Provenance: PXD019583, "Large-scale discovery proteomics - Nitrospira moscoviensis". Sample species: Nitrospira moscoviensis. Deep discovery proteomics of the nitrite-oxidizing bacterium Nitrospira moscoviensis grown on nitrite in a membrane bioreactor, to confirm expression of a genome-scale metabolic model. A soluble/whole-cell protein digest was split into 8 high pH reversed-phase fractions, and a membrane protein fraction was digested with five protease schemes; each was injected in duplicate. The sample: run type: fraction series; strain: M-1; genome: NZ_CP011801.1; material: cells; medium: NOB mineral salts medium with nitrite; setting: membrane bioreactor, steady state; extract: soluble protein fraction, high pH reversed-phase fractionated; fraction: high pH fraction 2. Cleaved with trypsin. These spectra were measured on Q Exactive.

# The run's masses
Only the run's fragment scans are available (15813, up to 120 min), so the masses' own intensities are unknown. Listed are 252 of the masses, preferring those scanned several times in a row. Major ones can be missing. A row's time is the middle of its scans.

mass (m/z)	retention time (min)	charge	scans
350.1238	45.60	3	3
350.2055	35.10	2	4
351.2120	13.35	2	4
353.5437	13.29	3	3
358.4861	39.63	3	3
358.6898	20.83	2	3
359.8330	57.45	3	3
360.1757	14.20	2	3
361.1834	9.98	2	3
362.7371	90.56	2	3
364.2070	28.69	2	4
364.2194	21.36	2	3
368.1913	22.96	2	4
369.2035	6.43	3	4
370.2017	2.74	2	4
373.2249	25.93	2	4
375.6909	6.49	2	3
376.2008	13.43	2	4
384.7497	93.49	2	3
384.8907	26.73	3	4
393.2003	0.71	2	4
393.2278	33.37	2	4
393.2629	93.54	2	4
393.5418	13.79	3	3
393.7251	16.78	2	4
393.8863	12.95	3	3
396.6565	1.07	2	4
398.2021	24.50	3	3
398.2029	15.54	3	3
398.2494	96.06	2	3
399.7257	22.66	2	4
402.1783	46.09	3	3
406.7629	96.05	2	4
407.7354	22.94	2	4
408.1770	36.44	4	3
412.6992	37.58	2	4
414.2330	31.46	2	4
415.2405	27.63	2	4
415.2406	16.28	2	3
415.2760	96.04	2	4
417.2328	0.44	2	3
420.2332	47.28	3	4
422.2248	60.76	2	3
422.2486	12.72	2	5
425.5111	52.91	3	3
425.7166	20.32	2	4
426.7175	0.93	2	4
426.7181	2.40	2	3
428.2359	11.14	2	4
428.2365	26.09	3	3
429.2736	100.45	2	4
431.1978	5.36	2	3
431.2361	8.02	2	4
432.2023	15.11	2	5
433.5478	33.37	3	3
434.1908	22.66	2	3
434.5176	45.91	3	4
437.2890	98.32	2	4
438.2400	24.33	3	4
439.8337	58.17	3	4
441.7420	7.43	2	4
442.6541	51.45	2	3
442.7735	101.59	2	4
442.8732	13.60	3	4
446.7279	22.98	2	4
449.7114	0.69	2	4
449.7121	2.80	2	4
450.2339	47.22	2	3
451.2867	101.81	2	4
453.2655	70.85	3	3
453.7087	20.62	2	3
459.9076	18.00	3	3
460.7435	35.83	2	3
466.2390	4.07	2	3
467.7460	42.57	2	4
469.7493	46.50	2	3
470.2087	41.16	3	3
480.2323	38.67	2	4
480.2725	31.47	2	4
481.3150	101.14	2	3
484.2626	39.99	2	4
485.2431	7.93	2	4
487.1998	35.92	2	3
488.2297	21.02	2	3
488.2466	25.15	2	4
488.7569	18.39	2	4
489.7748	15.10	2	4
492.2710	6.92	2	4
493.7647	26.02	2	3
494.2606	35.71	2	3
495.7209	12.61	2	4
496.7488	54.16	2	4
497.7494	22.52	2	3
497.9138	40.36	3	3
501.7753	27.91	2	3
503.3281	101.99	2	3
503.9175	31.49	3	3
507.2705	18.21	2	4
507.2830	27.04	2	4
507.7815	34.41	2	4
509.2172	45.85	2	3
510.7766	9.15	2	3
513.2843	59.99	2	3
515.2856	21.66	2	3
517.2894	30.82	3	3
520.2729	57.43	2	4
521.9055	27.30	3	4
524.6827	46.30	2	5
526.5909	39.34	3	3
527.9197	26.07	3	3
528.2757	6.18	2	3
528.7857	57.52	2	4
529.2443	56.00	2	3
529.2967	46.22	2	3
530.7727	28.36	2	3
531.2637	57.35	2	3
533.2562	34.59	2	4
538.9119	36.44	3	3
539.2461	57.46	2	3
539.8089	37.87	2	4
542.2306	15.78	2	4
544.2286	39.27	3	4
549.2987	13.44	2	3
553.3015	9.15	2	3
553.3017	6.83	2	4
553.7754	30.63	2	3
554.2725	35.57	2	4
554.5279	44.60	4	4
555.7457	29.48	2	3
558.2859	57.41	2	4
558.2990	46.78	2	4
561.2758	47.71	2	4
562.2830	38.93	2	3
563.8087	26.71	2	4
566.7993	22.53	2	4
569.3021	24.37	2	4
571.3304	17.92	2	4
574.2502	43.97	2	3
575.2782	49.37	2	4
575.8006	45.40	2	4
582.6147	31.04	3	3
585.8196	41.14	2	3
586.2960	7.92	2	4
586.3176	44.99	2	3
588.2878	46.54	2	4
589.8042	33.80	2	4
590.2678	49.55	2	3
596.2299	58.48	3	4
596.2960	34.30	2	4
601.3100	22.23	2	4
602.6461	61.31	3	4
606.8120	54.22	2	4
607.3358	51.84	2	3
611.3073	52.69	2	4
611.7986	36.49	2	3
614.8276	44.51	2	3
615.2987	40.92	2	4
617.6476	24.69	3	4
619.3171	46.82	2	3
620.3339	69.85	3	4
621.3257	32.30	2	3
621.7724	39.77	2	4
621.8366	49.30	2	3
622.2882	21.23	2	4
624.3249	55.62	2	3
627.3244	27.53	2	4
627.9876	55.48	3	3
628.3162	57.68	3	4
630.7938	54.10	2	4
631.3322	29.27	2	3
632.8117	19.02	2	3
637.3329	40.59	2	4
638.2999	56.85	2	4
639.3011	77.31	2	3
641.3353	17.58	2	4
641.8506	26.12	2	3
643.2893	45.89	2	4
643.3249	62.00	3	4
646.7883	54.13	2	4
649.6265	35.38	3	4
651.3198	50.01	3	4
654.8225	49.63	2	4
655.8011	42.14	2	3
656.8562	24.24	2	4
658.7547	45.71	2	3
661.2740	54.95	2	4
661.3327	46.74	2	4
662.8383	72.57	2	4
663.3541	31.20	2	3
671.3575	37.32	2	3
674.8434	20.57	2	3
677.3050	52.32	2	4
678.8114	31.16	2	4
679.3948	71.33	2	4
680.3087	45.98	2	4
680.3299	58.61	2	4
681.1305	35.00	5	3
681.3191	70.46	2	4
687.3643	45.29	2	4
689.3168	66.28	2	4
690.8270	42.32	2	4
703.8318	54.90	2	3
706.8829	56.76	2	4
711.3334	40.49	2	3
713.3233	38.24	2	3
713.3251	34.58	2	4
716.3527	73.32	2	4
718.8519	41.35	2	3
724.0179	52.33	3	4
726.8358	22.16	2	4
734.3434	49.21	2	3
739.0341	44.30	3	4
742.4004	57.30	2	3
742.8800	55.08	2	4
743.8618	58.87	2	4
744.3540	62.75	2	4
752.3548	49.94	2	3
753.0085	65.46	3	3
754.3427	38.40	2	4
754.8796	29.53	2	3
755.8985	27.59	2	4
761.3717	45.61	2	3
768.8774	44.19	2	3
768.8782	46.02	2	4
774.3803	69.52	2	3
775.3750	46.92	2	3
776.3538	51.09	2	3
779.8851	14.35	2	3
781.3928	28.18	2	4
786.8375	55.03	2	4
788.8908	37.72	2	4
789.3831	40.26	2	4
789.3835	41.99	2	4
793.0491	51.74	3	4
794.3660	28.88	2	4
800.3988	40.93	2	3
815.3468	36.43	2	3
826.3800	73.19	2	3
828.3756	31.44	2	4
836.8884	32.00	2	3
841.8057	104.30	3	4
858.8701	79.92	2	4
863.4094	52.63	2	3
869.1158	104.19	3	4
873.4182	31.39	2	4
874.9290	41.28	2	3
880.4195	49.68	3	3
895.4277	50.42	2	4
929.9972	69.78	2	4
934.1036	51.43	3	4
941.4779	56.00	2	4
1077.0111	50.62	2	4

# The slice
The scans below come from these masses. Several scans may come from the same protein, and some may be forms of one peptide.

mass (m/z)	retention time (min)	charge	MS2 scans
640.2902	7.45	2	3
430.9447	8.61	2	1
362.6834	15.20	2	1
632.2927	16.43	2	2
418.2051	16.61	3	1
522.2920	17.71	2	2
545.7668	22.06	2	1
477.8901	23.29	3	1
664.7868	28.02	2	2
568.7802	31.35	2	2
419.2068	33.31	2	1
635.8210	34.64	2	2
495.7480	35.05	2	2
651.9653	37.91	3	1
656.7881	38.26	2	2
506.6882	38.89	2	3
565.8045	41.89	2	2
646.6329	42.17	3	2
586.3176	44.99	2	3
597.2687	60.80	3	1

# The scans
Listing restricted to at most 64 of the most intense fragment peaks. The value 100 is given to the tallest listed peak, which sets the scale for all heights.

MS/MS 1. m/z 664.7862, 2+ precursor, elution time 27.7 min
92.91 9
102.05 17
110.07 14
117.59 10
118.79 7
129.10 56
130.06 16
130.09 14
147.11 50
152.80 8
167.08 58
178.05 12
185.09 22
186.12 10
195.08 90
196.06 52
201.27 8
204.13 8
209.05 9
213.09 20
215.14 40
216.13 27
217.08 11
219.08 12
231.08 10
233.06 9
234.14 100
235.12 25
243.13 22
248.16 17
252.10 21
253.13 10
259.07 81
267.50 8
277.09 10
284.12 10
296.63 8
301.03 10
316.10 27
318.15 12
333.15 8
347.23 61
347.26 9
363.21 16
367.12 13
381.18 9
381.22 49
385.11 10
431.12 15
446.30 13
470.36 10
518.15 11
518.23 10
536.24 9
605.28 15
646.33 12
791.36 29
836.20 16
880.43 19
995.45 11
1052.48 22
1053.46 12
Peak assignments: 234.14 = y_2, 259.07 = b_2-H2O, 347.23 = y_3, 129.10 = y_1-H2O, 147.11 = y_1, 216.13 = y_2-H2O, 316.10 = b_3-H2O, 1052.48 = y_10, 213.09 = b_2-CH4SO, 880.43 = y_8, 102.05 = a_1, 431.12 = b_4-H2O, 130.09 = y_1-NH3, 446.30 = y_4, 318.15 = int. SMV, 518.15 = b_5-H2O, 995.45 = y_9, 518.23 = y_10-NH3²⁺, 277.09 = b_2
Match: EM[+15.9949]GDSESMVISK
Conf.: very strong, 99%
Protein: Large ribosomal subunit protein uL22 (rplV, A0A0K2G9U8)

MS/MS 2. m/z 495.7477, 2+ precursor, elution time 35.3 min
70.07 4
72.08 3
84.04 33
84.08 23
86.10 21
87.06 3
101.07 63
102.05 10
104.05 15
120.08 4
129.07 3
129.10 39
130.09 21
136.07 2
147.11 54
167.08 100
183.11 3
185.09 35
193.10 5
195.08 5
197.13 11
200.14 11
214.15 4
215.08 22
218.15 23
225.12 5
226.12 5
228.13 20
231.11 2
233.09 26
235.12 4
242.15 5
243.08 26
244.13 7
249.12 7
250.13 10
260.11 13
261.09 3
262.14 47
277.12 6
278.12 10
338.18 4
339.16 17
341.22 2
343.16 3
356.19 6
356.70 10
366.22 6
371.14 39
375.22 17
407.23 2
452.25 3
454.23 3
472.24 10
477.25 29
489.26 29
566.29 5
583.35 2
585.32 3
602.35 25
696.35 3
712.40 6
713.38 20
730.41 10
Peak assignments: 101.07 = immonium Q, 147.11 = y_1, 262.14 = y_2, 129.10 = y_1-H2O, 371.14 = b_3-H2O, 84.04 = immonium E-H2O, 489.26 = y_4, 233.09 = a_2, 243.08 = b_2-H2O, 602.35 = y_5, 84.08 = immonium K-NH3, 130.09 = y_1-NH3, 86.10 = immonium L/I, 228.13 = int. LN, 713.38 = y_6-NH3, 375.22 = y_3, 104.05 = immonium M, 260.11 = int. MQ, 200.14 = int. LN-CO, 102.05 = a_1, 730.41 = y_6, 472.24 = y_4-NH3, 356.70 = y_6-H2O²⁺, 244.13 = y_2-H2O, 712.40 = y_6-H2O, 356.19 = int. QLN, 242.15 = int. QL, 214.15 = int. QL-CO, 585.32 = y_5-NH3, 343.16 = int. NLD, 87.06 = immonium N, 261.09 = b_2, 341.22 = int. LNL
Match: EMQLNLDK
Conf.: very strong, 99%
Protein: Periplasmic heavy metal sensor (NITMOv2_3763, A0A0K2GH25)

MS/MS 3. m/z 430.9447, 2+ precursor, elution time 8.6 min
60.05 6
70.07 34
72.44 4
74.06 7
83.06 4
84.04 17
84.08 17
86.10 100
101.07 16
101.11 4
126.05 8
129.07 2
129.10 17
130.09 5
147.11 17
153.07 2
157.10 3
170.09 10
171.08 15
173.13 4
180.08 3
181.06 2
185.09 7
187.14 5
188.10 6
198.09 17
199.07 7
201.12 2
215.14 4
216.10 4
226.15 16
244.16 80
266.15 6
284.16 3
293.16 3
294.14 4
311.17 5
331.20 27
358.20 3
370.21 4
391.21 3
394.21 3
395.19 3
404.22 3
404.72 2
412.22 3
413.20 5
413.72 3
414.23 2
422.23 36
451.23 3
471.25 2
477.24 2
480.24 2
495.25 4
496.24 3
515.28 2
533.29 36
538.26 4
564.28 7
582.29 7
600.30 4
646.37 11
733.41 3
Peak assignments: no ion series assigned
Match: none found

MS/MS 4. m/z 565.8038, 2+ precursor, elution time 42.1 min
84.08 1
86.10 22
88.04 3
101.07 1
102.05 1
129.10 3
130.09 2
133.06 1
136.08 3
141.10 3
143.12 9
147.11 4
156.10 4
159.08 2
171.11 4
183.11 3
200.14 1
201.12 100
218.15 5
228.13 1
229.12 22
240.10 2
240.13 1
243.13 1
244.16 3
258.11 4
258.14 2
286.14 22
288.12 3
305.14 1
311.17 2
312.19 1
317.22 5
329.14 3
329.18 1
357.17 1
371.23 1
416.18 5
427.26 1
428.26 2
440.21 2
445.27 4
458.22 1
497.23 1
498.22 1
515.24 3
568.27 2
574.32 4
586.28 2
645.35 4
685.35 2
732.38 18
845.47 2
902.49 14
Peak assignments: 201.12 = a_2, 229.12 = b_2, 86.10 = immonium L/I, 286.14 = b_3, 732.38 = y_7, 902.49 = y_9, 143.12 = int. IG-CO, 218.15 = y_2, 416.18 = int. SAEQ, 317.22 = y_3, 258.11 = int. EQ, 171.11 = int. IG, 445.27 = y_4, 645.35 = y_6, 574.32 = y_5, 147.11 = y_1, 329.14 = int. AEQ, 129.10 = y_1-H2O, 88.04 = a_1, 288.12 = int. SAE, 130.09 = y_1-NH3, 845.47 = y_8, 258.14 = a_3, 240.10 = int. EQ-H2O, 159.08 = int. SA, 200.14 = y_2-H2O, 84.08 = immonium K-NH3, 228.13 = int. QV, 101.07 = immonium Q, 427.26 = y_4-H2O, 102.05 = immonium E, 357.17 = int. EQV, 329.18 = int. GLSA, 371.23 = int. IGLS
Match: DIGLSAEQVAK
Conf.: very strong, 99%
Protein: Periplasmic heavy metal sensor (NITMOv2_3763, A0A0K2GH25)

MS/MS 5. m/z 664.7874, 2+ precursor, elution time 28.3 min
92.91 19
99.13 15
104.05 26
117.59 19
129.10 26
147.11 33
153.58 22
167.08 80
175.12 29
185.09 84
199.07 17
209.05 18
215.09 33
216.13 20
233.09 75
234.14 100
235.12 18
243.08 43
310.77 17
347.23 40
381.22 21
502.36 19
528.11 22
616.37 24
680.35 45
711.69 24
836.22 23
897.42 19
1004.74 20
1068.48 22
Same precursor as scan 1. A modification may sit on another residue here, which would move the fragments between the two sites. Shared peaks include that scan's y_1, y_2 and y_3.
Peak assignments: 234.14 = y_2, 233.09 = a_2, 243.08 = b_2-H2O, 347.23 = y_3, 147.11 = y_1, 104.05 = immonium M, 129.10 = y_1-H2O, 616.37 = y_6-CH4SO, 1068.48 = y_10, 216.13 = y_2-H2O
Match: EMGDSESM[+15.9949]VISK
Conf.: strong, 90%
Protein: Large ribosomal subunit protein uL22 (rplV, A0A0K2G9U8)

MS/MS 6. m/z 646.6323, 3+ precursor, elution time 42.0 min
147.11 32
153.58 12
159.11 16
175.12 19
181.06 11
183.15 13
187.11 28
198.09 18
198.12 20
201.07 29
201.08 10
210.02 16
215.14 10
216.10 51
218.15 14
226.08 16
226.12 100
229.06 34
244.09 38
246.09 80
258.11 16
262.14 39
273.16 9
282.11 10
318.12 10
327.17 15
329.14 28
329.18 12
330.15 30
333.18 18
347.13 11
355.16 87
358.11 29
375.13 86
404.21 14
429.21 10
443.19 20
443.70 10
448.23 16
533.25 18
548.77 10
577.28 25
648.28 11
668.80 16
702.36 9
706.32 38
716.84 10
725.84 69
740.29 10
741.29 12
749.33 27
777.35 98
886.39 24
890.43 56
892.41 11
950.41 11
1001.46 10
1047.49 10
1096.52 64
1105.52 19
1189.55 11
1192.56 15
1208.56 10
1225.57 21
Peak assignments: 355.16 = int. PQE, 375.13 = b_3, 246.09 = b_2, 725.84 = y_13²⁺, 1096.52 = y_10, 262.14 = y_2, 229.06 = b_2-NH3, 147.11 = y_1, 358.11 = b_3-NH3, 749.33 = y_7, 886.39 = y_8, 1225.57 = y_11, 533.25 = y_5, 333.18 = y_3, 668.80 = y_12-NH3²⁺, 258.11 = int. AAD, 404.21 = y_4, 347.13 = a_3, 648.28 = y_6, 1208.56 = y_11-NH3, 716.84 = y_13-H2O²⁺, 548.77 = y_10²⁺, 443.70 = y_8²⁺
Match: MNELPQEPLHTDEAADK
Conf.: very strong, 99%
Protein: Uncharacterized protein (NITMOv2_3355, A0A0K2GGJ7)

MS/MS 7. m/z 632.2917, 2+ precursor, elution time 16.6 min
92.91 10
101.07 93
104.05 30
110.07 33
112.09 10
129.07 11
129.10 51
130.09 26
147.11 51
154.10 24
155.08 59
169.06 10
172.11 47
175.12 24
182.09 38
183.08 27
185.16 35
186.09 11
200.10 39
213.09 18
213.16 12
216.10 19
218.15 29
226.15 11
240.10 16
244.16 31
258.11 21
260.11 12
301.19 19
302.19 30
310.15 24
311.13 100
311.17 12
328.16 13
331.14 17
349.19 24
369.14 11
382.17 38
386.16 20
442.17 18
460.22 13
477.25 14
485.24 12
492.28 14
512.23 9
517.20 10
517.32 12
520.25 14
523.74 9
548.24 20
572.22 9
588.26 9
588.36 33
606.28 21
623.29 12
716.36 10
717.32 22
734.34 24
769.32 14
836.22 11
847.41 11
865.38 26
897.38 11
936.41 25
Peak assignments: 311.13 = b_3-NH3, 101.07 = a_1, 129.10 = y_1-H2O, 147.11 = y_1, 172.11 = a_2, 200.10 = b_2, 182.09 = b_2-H2O, 382.17 = b_4-NH3, 104.05 = immonium M, 218.15 = y_2, 183.08 = b_2-NH3, 130.09 = y_1-NH3, 865.38 = y_7, 936.41 = y_8, 310.15 = b_3-H2O, 349.19 = y_3, 734.34 = y_6, 717.32 = y_6-NH3, 606.28 = y_5, 258.11 = int. QE, 386.16 = int. QEQ, 331.14 = int. QAM, 240.10 = int. QE-H2O, 477.25 = y_4, 769.32 = b_7-H2O, 328.16 = b_3, 460.22 = y_4-NH3, 623.29 = parent-H2O²⁺, 260.11 = int. MQ, 897.38 = b_8-H2O, 517.20 = int. MQEQ, 523.74 = y_9-H2O²⁺, 512.23 = b_5-H2O
Match: QAQAMQEQMAK
Conf.: very strong, 99%
Protein: Nucleoid-associated protein NITMOv2_0205 (ybaB, A0A0K2G6T8)

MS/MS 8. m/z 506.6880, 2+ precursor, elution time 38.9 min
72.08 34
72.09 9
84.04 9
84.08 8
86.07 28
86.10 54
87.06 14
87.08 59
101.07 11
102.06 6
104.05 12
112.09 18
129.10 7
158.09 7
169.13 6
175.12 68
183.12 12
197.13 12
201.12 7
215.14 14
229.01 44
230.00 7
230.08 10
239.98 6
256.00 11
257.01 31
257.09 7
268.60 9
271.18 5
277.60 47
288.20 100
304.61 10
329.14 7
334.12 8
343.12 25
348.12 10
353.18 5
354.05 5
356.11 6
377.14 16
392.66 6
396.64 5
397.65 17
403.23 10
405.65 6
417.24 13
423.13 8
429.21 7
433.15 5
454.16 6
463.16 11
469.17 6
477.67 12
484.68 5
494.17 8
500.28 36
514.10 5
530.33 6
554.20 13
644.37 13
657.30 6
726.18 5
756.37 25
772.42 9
Peak assignments: no ion series assigned
Match: no peptide assigned

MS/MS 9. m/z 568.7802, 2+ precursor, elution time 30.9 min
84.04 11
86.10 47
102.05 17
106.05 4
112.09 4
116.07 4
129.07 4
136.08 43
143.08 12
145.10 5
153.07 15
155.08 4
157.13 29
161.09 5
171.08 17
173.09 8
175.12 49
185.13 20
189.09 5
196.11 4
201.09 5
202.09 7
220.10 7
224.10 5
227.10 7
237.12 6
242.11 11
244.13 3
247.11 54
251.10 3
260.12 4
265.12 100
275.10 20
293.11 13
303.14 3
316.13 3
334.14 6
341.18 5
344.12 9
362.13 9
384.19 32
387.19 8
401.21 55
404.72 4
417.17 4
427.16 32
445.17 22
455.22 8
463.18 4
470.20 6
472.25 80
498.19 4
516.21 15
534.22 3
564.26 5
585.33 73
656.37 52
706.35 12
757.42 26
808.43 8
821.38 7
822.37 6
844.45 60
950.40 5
Peak assignments: 265.12 = a_2, 472.25 = y_4, 585.33 = y_5, 844.45 = y_8, 401.21 = y_3, 656.37 = y_6, 175.12 = y_1, 86.10 = immonium L/I, 136.08 = immonium Y, 384.19 = y_3-NH3, 157.13 = int. AL-CO, 757.42 = y_7, 275.10 = b_2-H2O, 185.13 = int. AL, 171.08 = int. ST-H2O, 102.05 = a_1, 293.11 = b_2, 84.04 = immonium E-H2O, 242.11 = int. STA-H2O, 362.13 = b_3-H2O, 455.22 = y_4-NH3, 173.09 = int. TA, 227.10 = int. PE, 189.09 = int. ST, 145.10 = int. TA-CO, 161.09 = int. ST-CO, 463.18 = b_4-H2O, 260.12 = int. STA, 112.09 = immonium R-NH3, 155.08 = int. TA-H2O, 251.10 = int. YS, 534.22 = b_5-H2O
Match: EYSTALAPER
Conf.: very strong, 99%
Protein: Uncharacterized protein (NITMOv2_3355, A0A0K2GGJ7)

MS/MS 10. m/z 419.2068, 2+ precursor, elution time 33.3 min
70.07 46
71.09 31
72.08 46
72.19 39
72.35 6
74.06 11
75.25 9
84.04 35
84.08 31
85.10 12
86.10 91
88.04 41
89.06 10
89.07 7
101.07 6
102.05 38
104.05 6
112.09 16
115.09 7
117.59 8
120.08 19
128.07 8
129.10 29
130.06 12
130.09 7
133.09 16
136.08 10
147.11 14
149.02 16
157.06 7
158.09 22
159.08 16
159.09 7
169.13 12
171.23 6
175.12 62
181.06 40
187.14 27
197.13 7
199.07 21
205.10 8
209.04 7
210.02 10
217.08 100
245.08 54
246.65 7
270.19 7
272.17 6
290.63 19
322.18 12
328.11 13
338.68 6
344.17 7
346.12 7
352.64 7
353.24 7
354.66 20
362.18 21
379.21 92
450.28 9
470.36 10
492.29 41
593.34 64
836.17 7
Peak assignments: 217.08 = a_2, 379.21 = y_3, 86.10 = immonium L/I, 593.34 = y_5, 175.12 = y_1, 245.08 = b_2, 492.29 = y_4, 88.04 = a_1, 102.05 = immonium E, 84.04 = immonium E-H2O, 158.09 = y_1-NH3, 362.18 = y_3-NH3, 120.08 = immonium F, 112.09 = immonium R-NH3, 328.11 = b_3-H2O, 322.18 = y_2, 74.06 = immonium T, 205.10 = int. GF, 346.12 = b_3, 246.65 = y_4²⁺
Match: DETIGFR
Conf.: very strong, 99%
Protein: Sulfatase-modifying factor enzyme-like domain-containing protein (NITMOv2_3646, A0A0K2GGF1)

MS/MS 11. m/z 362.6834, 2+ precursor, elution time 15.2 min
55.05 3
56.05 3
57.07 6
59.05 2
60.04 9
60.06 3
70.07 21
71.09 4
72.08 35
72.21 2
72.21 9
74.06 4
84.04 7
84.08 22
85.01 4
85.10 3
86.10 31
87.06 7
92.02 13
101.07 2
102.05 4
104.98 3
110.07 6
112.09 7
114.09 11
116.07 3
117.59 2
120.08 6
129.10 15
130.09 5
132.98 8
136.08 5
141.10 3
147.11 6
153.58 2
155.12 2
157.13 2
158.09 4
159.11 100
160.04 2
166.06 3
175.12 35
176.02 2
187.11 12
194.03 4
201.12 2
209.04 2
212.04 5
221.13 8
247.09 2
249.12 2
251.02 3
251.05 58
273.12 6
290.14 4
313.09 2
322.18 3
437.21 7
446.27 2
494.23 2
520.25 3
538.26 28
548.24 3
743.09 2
Peak assignments: no ion series assigned
Match: unknown

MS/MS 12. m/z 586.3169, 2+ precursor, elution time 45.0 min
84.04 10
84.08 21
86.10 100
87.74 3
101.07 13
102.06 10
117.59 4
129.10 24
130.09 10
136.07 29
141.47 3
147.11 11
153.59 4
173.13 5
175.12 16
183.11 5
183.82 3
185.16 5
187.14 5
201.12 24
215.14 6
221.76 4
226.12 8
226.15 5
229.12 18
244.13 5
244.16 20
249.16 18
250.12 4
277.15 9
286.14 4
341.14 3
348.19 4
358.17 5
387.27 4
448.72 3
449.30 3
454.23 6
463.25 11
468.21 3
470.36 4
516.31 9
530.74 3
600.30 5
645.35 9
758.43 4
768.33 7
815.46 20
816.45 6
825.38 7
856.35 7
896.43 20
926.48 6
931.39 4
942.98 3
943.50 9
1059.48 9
Peak assignments: 86.10 = immonium L/I, 201.12 = a_2, 815.46 = y_7, 229.12 = b_2, 175.12 = y_1, 101.07 = immonium Q, 463.25 = y_8-H2O²⁺, 84.04 = immonium E-H2O, 102.06 = immonium E, 943.50 = y_8, 645.35 = y_5, 516.31 = y_4, 768.33 = b_7-NH3, 926.48 = y_8-NH3, 387.27 = y_3, 758.43 = y_6
Match: VEQGLEEVIR
Conf.: very strong, 99%
Protein: J domain-containing protein (NITMOv2_2097, A0A0K2GCD5)

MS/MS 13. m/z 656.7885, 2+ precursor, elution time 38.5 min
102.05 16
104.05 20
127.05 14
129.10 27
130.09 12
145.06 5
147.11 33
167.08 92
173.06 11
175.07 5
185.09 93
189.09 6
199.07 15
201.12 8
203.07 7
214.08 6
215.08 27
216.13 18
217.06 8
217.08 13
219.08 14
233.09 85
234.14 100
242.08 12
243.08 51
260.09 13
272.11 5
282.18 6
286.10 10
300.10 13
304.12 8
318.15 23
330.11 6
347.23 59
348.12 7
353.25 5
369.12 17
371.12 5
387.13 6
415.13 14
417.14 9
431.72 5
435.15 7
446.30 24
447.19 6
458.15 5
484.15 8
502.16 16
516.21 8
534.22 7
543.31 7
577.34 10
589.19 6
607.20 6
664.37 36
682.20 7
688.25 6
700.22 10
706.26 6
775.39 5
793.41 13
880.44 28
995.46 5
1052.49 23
Against scan 1, the neutral mass is about 16.00 Da lighter. Recurring here: scan 1's y_1, y_2, y_3, y_4, y_8 and y_10.
Peak assignments: 234.14 = y_2, 233.09 = a_2, 347.23 = y_3, 243.08 = b_2-H2O, 664.37 = y_6, 147.11 = y_1, 880.44 = y_8, 129.10 = y_1-H2O, 446.30 = y_4, 318.15 = int. SMV, 1052.49 = y_10, 104.05 = immonium M, 216.13 = y_2-H2O, 502.16 = b_5-H2O, 102.05 = a_1, 199.07 = int. SE-H2O, 219.08 = int. SM, 415.13 = b_4-H2O, 793.41 = y_7, 260.09 = int. GDS, 300.10 = b_3-H2O, 217.08 = int. SE, 242.08 = int. GDS-H2O, 130.09 = y_1-NH3, 173.06 = int. GD, 577.34 = y_5, 201.12 = int. IS, 203.07 = int. DS, 348.12 = int. ESM, 435.15 = int. SESM, 330.11 = int. ESM-H2O, 189.09 = int. SE-CO, 447.19 = int. ESMV, 145.06 = int. GD-CO, 431.72 = y_8-H2O²⁺, 175.07 = int. DS-CO, 775.39 = y_7-H2O
Match: EMGDSESMVISK
Conf.: very strong, 99%
Protein: Large ribosomal subunit protein uL22 (rplV, A0A0K2G9U8)

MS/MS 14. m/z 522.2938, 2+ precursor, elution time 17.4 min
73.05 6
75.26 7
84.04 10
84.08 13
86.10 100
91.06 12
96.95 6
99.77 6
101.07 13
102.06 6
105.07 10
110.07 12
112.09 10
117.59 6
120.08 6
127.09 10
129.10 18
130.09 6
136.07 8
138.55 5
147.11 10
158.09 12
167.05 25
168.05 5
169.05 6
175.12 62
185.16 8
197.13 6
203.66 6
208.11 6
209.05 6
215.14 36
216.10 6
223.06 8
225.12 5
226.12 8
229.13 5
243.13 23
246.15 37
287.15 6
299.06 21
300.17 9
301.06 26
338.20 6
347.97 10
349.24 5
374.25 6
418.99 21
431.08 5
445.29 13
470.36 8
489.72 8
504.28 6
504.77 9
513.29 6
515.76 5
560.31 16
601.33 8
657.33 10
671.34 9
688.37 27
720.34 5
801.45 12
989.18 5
Peak assignments: 86.10 = immonium L/I, 175.12 = y_1, 215.14 = a_2, 688.37 = y_6, 243.13 = b_2, 560.31 = y_5, 101.07 = immonium Q, 445.29 = y_4, 84.08 = immonium K-NH3, 801.45 = y_7, 158.09 = y_1-NH3, 84.04 = immonium E-H2O, 112.09 = immonium R-NH3, 671.34 = y_6-NH3, 102.06 = a_1, 513.29 = parent-H2O²⁺, 374.25 = y_3, 338.20 = b_3-H2O, 225.12 = b_2-H2O
Match: ELIQDAAKR
Conf.: very strong, 99%
Protein: Lipoprotein (NITMOv2_1444, A0A0K2GA76)

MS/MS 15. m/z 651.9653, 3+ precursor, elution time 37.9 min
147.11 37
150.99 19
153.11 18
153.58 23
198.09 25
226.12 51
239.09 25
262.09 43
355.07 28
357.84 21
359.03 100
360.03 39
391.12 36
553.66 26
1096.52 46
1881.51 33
Against scan 6, this peptide measures about 16.00 Da heavier. Recurring here: scan 6's y_1 and y_10. Shifted by that mass: scan 6's b_2 to 262.09, b_3 to 391.12.
Peak assignments: 1096.52 = y_10, 262.09 = b_2, 147.11 = y_1, 391.12 = b_3, 198.09 = b_2-CH4SO
Match: M[+15.9949]NELPQEPLHTDEAADK
Conf.: strong, 90%
Protein: Uncharacterized protein (NITMOv2_3355, A0A0K2GGJ7)

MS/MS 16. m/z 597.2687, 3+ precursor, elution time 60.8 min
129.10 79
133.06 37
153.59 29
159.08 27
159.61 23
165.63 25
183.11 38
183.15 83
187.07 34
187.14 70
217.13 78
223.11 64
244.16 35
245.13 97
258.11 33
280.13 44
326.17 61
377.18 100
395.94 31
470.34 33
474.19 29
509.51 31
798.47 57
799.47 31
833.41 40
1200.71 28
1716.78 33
Peak assignments: no ion series assigned
Match: not identified

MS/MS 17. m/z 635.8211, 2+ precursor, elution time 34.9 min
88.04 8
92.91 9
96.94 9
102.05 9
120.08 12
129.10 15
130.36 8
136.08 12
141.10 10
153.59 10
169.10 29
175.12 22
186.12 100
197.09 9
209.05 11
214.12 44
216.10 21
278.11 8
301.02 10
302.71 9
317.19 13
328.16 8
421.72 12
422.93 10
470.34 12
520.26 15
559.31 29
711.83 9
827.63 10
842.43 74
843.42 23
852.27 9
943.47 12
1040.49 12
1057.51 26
Peak assignments: 186.12 = a_2, 842.43 = y_8, 214.12 = b_2, 559.31 = y_5, 169.10 = int. PA, 1057.51 = y_10, 175.12 = y_1, 216.10 = int. NT, 520.26 = y_10-H2O²⁺, 317.19 = y_3, 421.72 = y_8²⁺, 943.47 = y_9, 1040.49 = y_10-NH3, 141.10 = int. PA-CO, 197.09 = b_2-NH3, 102.05 = immonium E, 328.16 = b_3, 88.04 = immonium D
Match: NVNTPADLEAAR
Conf.: very strong, 99%
Protein: Probable molybdenum cofactor guanylyltransferase (mobA, A0A0K2GGG3)

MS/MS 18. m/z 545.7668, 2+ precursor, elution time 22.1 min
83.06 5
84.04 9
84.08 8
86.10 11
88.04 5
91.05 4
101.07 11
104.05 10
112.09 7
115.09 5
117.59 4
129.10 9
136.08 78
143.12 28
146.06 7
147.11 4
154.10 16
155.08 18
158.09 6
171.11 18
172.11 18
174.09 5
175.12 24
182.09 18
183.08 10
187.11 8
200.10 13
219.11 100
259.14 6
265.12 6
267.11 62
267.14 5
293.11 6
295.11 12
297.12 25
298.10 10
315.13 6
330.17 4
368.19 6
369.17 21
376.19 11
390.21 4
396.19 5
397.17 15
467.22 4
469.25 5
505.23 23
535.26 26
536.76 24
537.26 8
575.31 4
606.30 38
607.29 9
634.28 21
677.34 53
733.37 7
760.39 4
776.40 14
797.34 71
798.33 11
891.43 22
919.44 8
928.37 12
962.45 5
Peak assignments: 677.34 = y_7, 606.30 = y_6, 535.26 = y_5, 297.12 = b_3-H2O, 536.76 = parent-H2O²⁺, 175.12 = y_1, 891.43 = y_9, 172.11 = a_2, 182.09 = b_2-H2O, 397.17 = b_4-NH3, 776.40 = y_8, 200.10 = b_2, 101.07 = a_1, 104.05 = immonium M, 298.10 = b_3-NH3, 183.08 = b_2-NH3, 84.04 = immonium Q-NH3, 537.26 = parent-NH3²⁺, 112.09 = immonium R-NH3, 158.09 = y_1-NH3, 259.14 = y_2-NH3, 315.13 = b_3, 396.19 = b_4-H2O, 88.04 = immonium D, 467.22 = b_5-H2O, 330.17 = y_3-NH3
Match: QADVAAGMATR
Conf.: very strong, 99%
Protein: Lipoprotein (NITMOv2_1444, A0A0K2GA76)
Apparently also in the isolation window: YMYEESNR, charge 2, m/z 546.22; its peaks: 295.11 = b_2, 376.19 = y_3, 505.23 = y_4, 634.28 = y_5, 797.34 = y_6, 928.37 = y_7

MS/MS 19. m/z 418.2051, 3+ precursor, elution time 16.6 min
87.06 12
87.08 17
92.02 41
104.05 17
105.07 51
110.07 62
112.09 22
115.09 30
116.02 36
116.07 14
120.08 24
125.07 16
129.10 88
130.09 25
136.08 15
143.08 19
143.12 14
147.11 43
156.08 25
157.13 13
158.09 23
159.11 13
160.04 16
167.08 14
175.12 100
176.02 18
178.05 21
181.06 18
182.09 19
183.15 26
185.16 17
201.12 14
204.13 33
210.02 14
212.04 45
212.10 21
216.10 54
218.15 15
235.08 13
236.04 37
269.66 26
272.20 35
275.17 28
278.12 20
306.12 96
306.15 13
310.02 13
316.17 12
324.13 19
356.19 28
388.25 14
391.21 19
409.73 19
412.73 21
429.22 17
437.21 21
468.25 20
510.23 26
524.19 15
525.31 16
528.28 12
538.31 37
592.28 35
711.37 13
Peak assignments: 175.12 = y_1, 110.07 = immonium H, 158.09 = y_1-NH3, 112.09 = immonium R-NH3, 212.10 = b_2, 429.22 = y_7²⁺, 136.08 = immonium Y, 87.06 = a_1, 316.17 = y_5²⁺
Match: NPPSPEHGVYR
Conf.: strong, 90%
Protein: Sulfatase-modifying factor enzyme-like domain-containing protein (NITMOv2_3646, A0A0K2GGF1)

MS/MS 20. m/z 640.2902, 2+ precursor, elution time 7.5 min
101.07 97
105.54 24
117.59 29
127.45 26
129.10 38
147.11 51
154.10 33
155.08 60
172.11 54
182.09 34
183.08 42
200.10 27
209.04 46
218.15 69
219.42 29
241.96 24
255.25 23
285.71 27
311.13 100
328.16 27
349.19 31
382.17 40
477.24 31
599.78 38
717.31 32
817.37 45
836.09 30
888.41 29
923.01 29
Relative to scan 7, the neutral mass is about 16.00 Da heavier. The peaks in common include scan 7's b_2, b_3, y_1, y_2, y_3 and y_4.
Peak assignments: 311.13 = b_3-NH3, 101.07 = a_1, 218.15 = y_2, 172.11 = a_2, 147.11 = y_1, 183.08 = b_2-NH3, 382.17 = b_4-NH3, 129.10 = y_1-H2O, 182.09 = b_2-H2O, 717.31 = y_6-NH3, 349.19 = y_3, 477.24 = y_4, 200.10 = b_2, 328.16 = b_3
Match: QAQAM[+15.9949]QEQMAK
Conf.: very strong, 99%
Protein: Nucleoid-associated protein NITMOv2_0205 (ybaB, A0A0K2G6T8)

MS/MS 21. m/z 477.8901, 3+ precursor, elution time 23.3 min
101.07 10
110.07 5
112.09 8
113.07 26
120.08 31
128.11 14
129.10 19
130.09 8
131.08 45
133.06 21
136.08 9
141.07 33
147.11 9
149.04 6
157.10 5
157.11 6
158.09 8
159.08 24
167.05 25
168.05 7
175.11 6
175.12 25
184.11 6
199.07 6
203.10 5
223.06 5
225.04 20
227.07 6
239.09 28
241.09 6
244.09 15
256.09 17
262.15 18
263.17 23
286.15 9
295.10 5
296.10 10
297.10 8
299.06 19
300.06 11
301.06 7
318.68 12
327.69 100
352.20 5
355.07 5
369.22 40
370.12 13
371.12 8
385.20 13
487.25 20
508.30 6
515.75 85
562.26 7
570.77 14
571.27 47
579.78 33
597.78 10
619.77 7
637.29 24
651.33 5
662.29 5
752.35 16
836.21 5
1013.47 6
Peak assignments: 327.69 = y_5²⁺, 515.75 = y_9²⁺, 571.27 = y_10-NH3²⁺, 131.08 = a_2, 369.22 = y_3, 579.78 = y_10²⁺, 141.07 = b_2-H2O, 120.08 = immonium F, 175.12 = y_1, 637.29 = y_11²⁺, 159.08 = b_2, 263.17 = y_4²⁺, 487.25 = y_8²⁺, 256.09 = b_3-H2O, 244.09 = int. DQ, 570.77 = y_10-H2O²⁺, 385.20 = y_6²⁺, 318.68 = y_5-H2O²⁺, 101.07 = immonium Q, 286.15 = int. ER, 158.09 = y_1-NH3, 112.09 = immonium R-NH3, 508.30 = y_4-NH3, 1013.47 = y_9-NH3, 157.11 = y_1-H2O, 352.20 = y_3-NH3
Match: GTDQGGFDERPPR
Conf.: very strong, 99%
Protein: Sulfatase-modifying factor enzyme-like domain-containing protein (NITMOv2_3646, A0A0K2GGF1)

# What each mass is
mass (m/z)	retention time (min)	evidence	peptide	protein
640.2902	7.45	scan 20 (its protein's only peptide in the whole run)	QAQAM[+15.9949]QEQMAK	ybaB (rests on one peptide)
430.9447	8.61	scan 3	unlabelled	-
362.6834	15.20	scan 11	unlabelled	-
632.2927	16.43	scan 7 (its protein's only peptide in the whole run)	QAQAMQEQMAK	ybaB (rests on one peptide)
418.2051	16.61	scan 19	NPPSPEHGVYR	Sulfatase-modifying factor enzyme-like domain-containing protein (A0A0K2GGF1)
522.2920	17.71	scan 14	ELIQDAAKR	Lipoprotein (A0A0K2GA76)
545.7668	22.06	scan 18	QADVAAGMATR	Lipoprotein (A0A0K2GA76)
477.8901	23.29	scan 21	GTDQGGFDERPPR	Sulfatase-modifying factor enzyme-like domain-containing protein (A0A0K2GGF1)
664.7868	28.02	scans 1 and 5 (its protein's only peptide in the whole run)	EM[+15.9949]GDSESMVISK	rplV (rests on one peptide)
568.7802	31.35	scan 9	EYSTALAPER	Uncharacterized protein (A0A0K2GGJ7)
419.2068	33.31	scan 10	DETIGFR	Sulfatase-modifying factor enzyme-like domain-containing protein (A0A0K2GGF1)
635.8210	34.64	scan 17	NVNTPADLEAAR	mobA
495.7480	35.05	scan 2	EMQLNLDK	Periplasmic heavy metal sensor (A0A0K2GH25)
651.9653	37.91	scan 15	M[+15.9949]NELPQEPLHTDEAADK	Uncharacterized protein (A0A0K2GGJ7)
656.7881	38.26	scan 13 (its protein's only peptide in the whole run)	EMGDSESMVISK	rplV (rests on one peptide)
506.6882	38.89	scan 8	unlabelled	-
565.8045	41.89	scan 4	DIGLSAEQVAK	Periplasmic heavy metal sensor (A0A0K2GH25)
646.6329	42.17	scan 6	MNELPQEPLHTDEAADK	Uncharacterized protein (A0A0K2GGJ7)
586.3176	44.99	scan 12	VEQGLEEVIR	J domain-containing protein (A0A0K2GCD5)
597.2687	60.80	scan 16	unlabelled	-

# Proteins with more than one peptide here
- Scans 2 and 4: 2 peptides of Periplasmic heavy metal sensor (NITMOv2_3763, A0A0K2GH25). These scans cover residues 71-81 and 84-91 of its 210 residues.
- Scans 6, 9 and 15: 2 peptides of Uncharacterized protein (NITMOv2_3355, A0A0K2GGJ7). These scans cover residues 1-17 and 25-34 of its 230 residues.
- Scans 10, 19 and 21: 3 peptides of Sulfatase-modifying factor enzyme-like domain-containing protein (NITMOv2_3646, A0A0K2GGF1). These scans cover residues 71-83, 236-246 and 274-280 of its 313 residues.
- Scans 14 and 18: 2 peptides of Lipoprotein (NITMOv2_1444, A0A0K2GA76). These scans cover residues 125-144 of its 178 residues.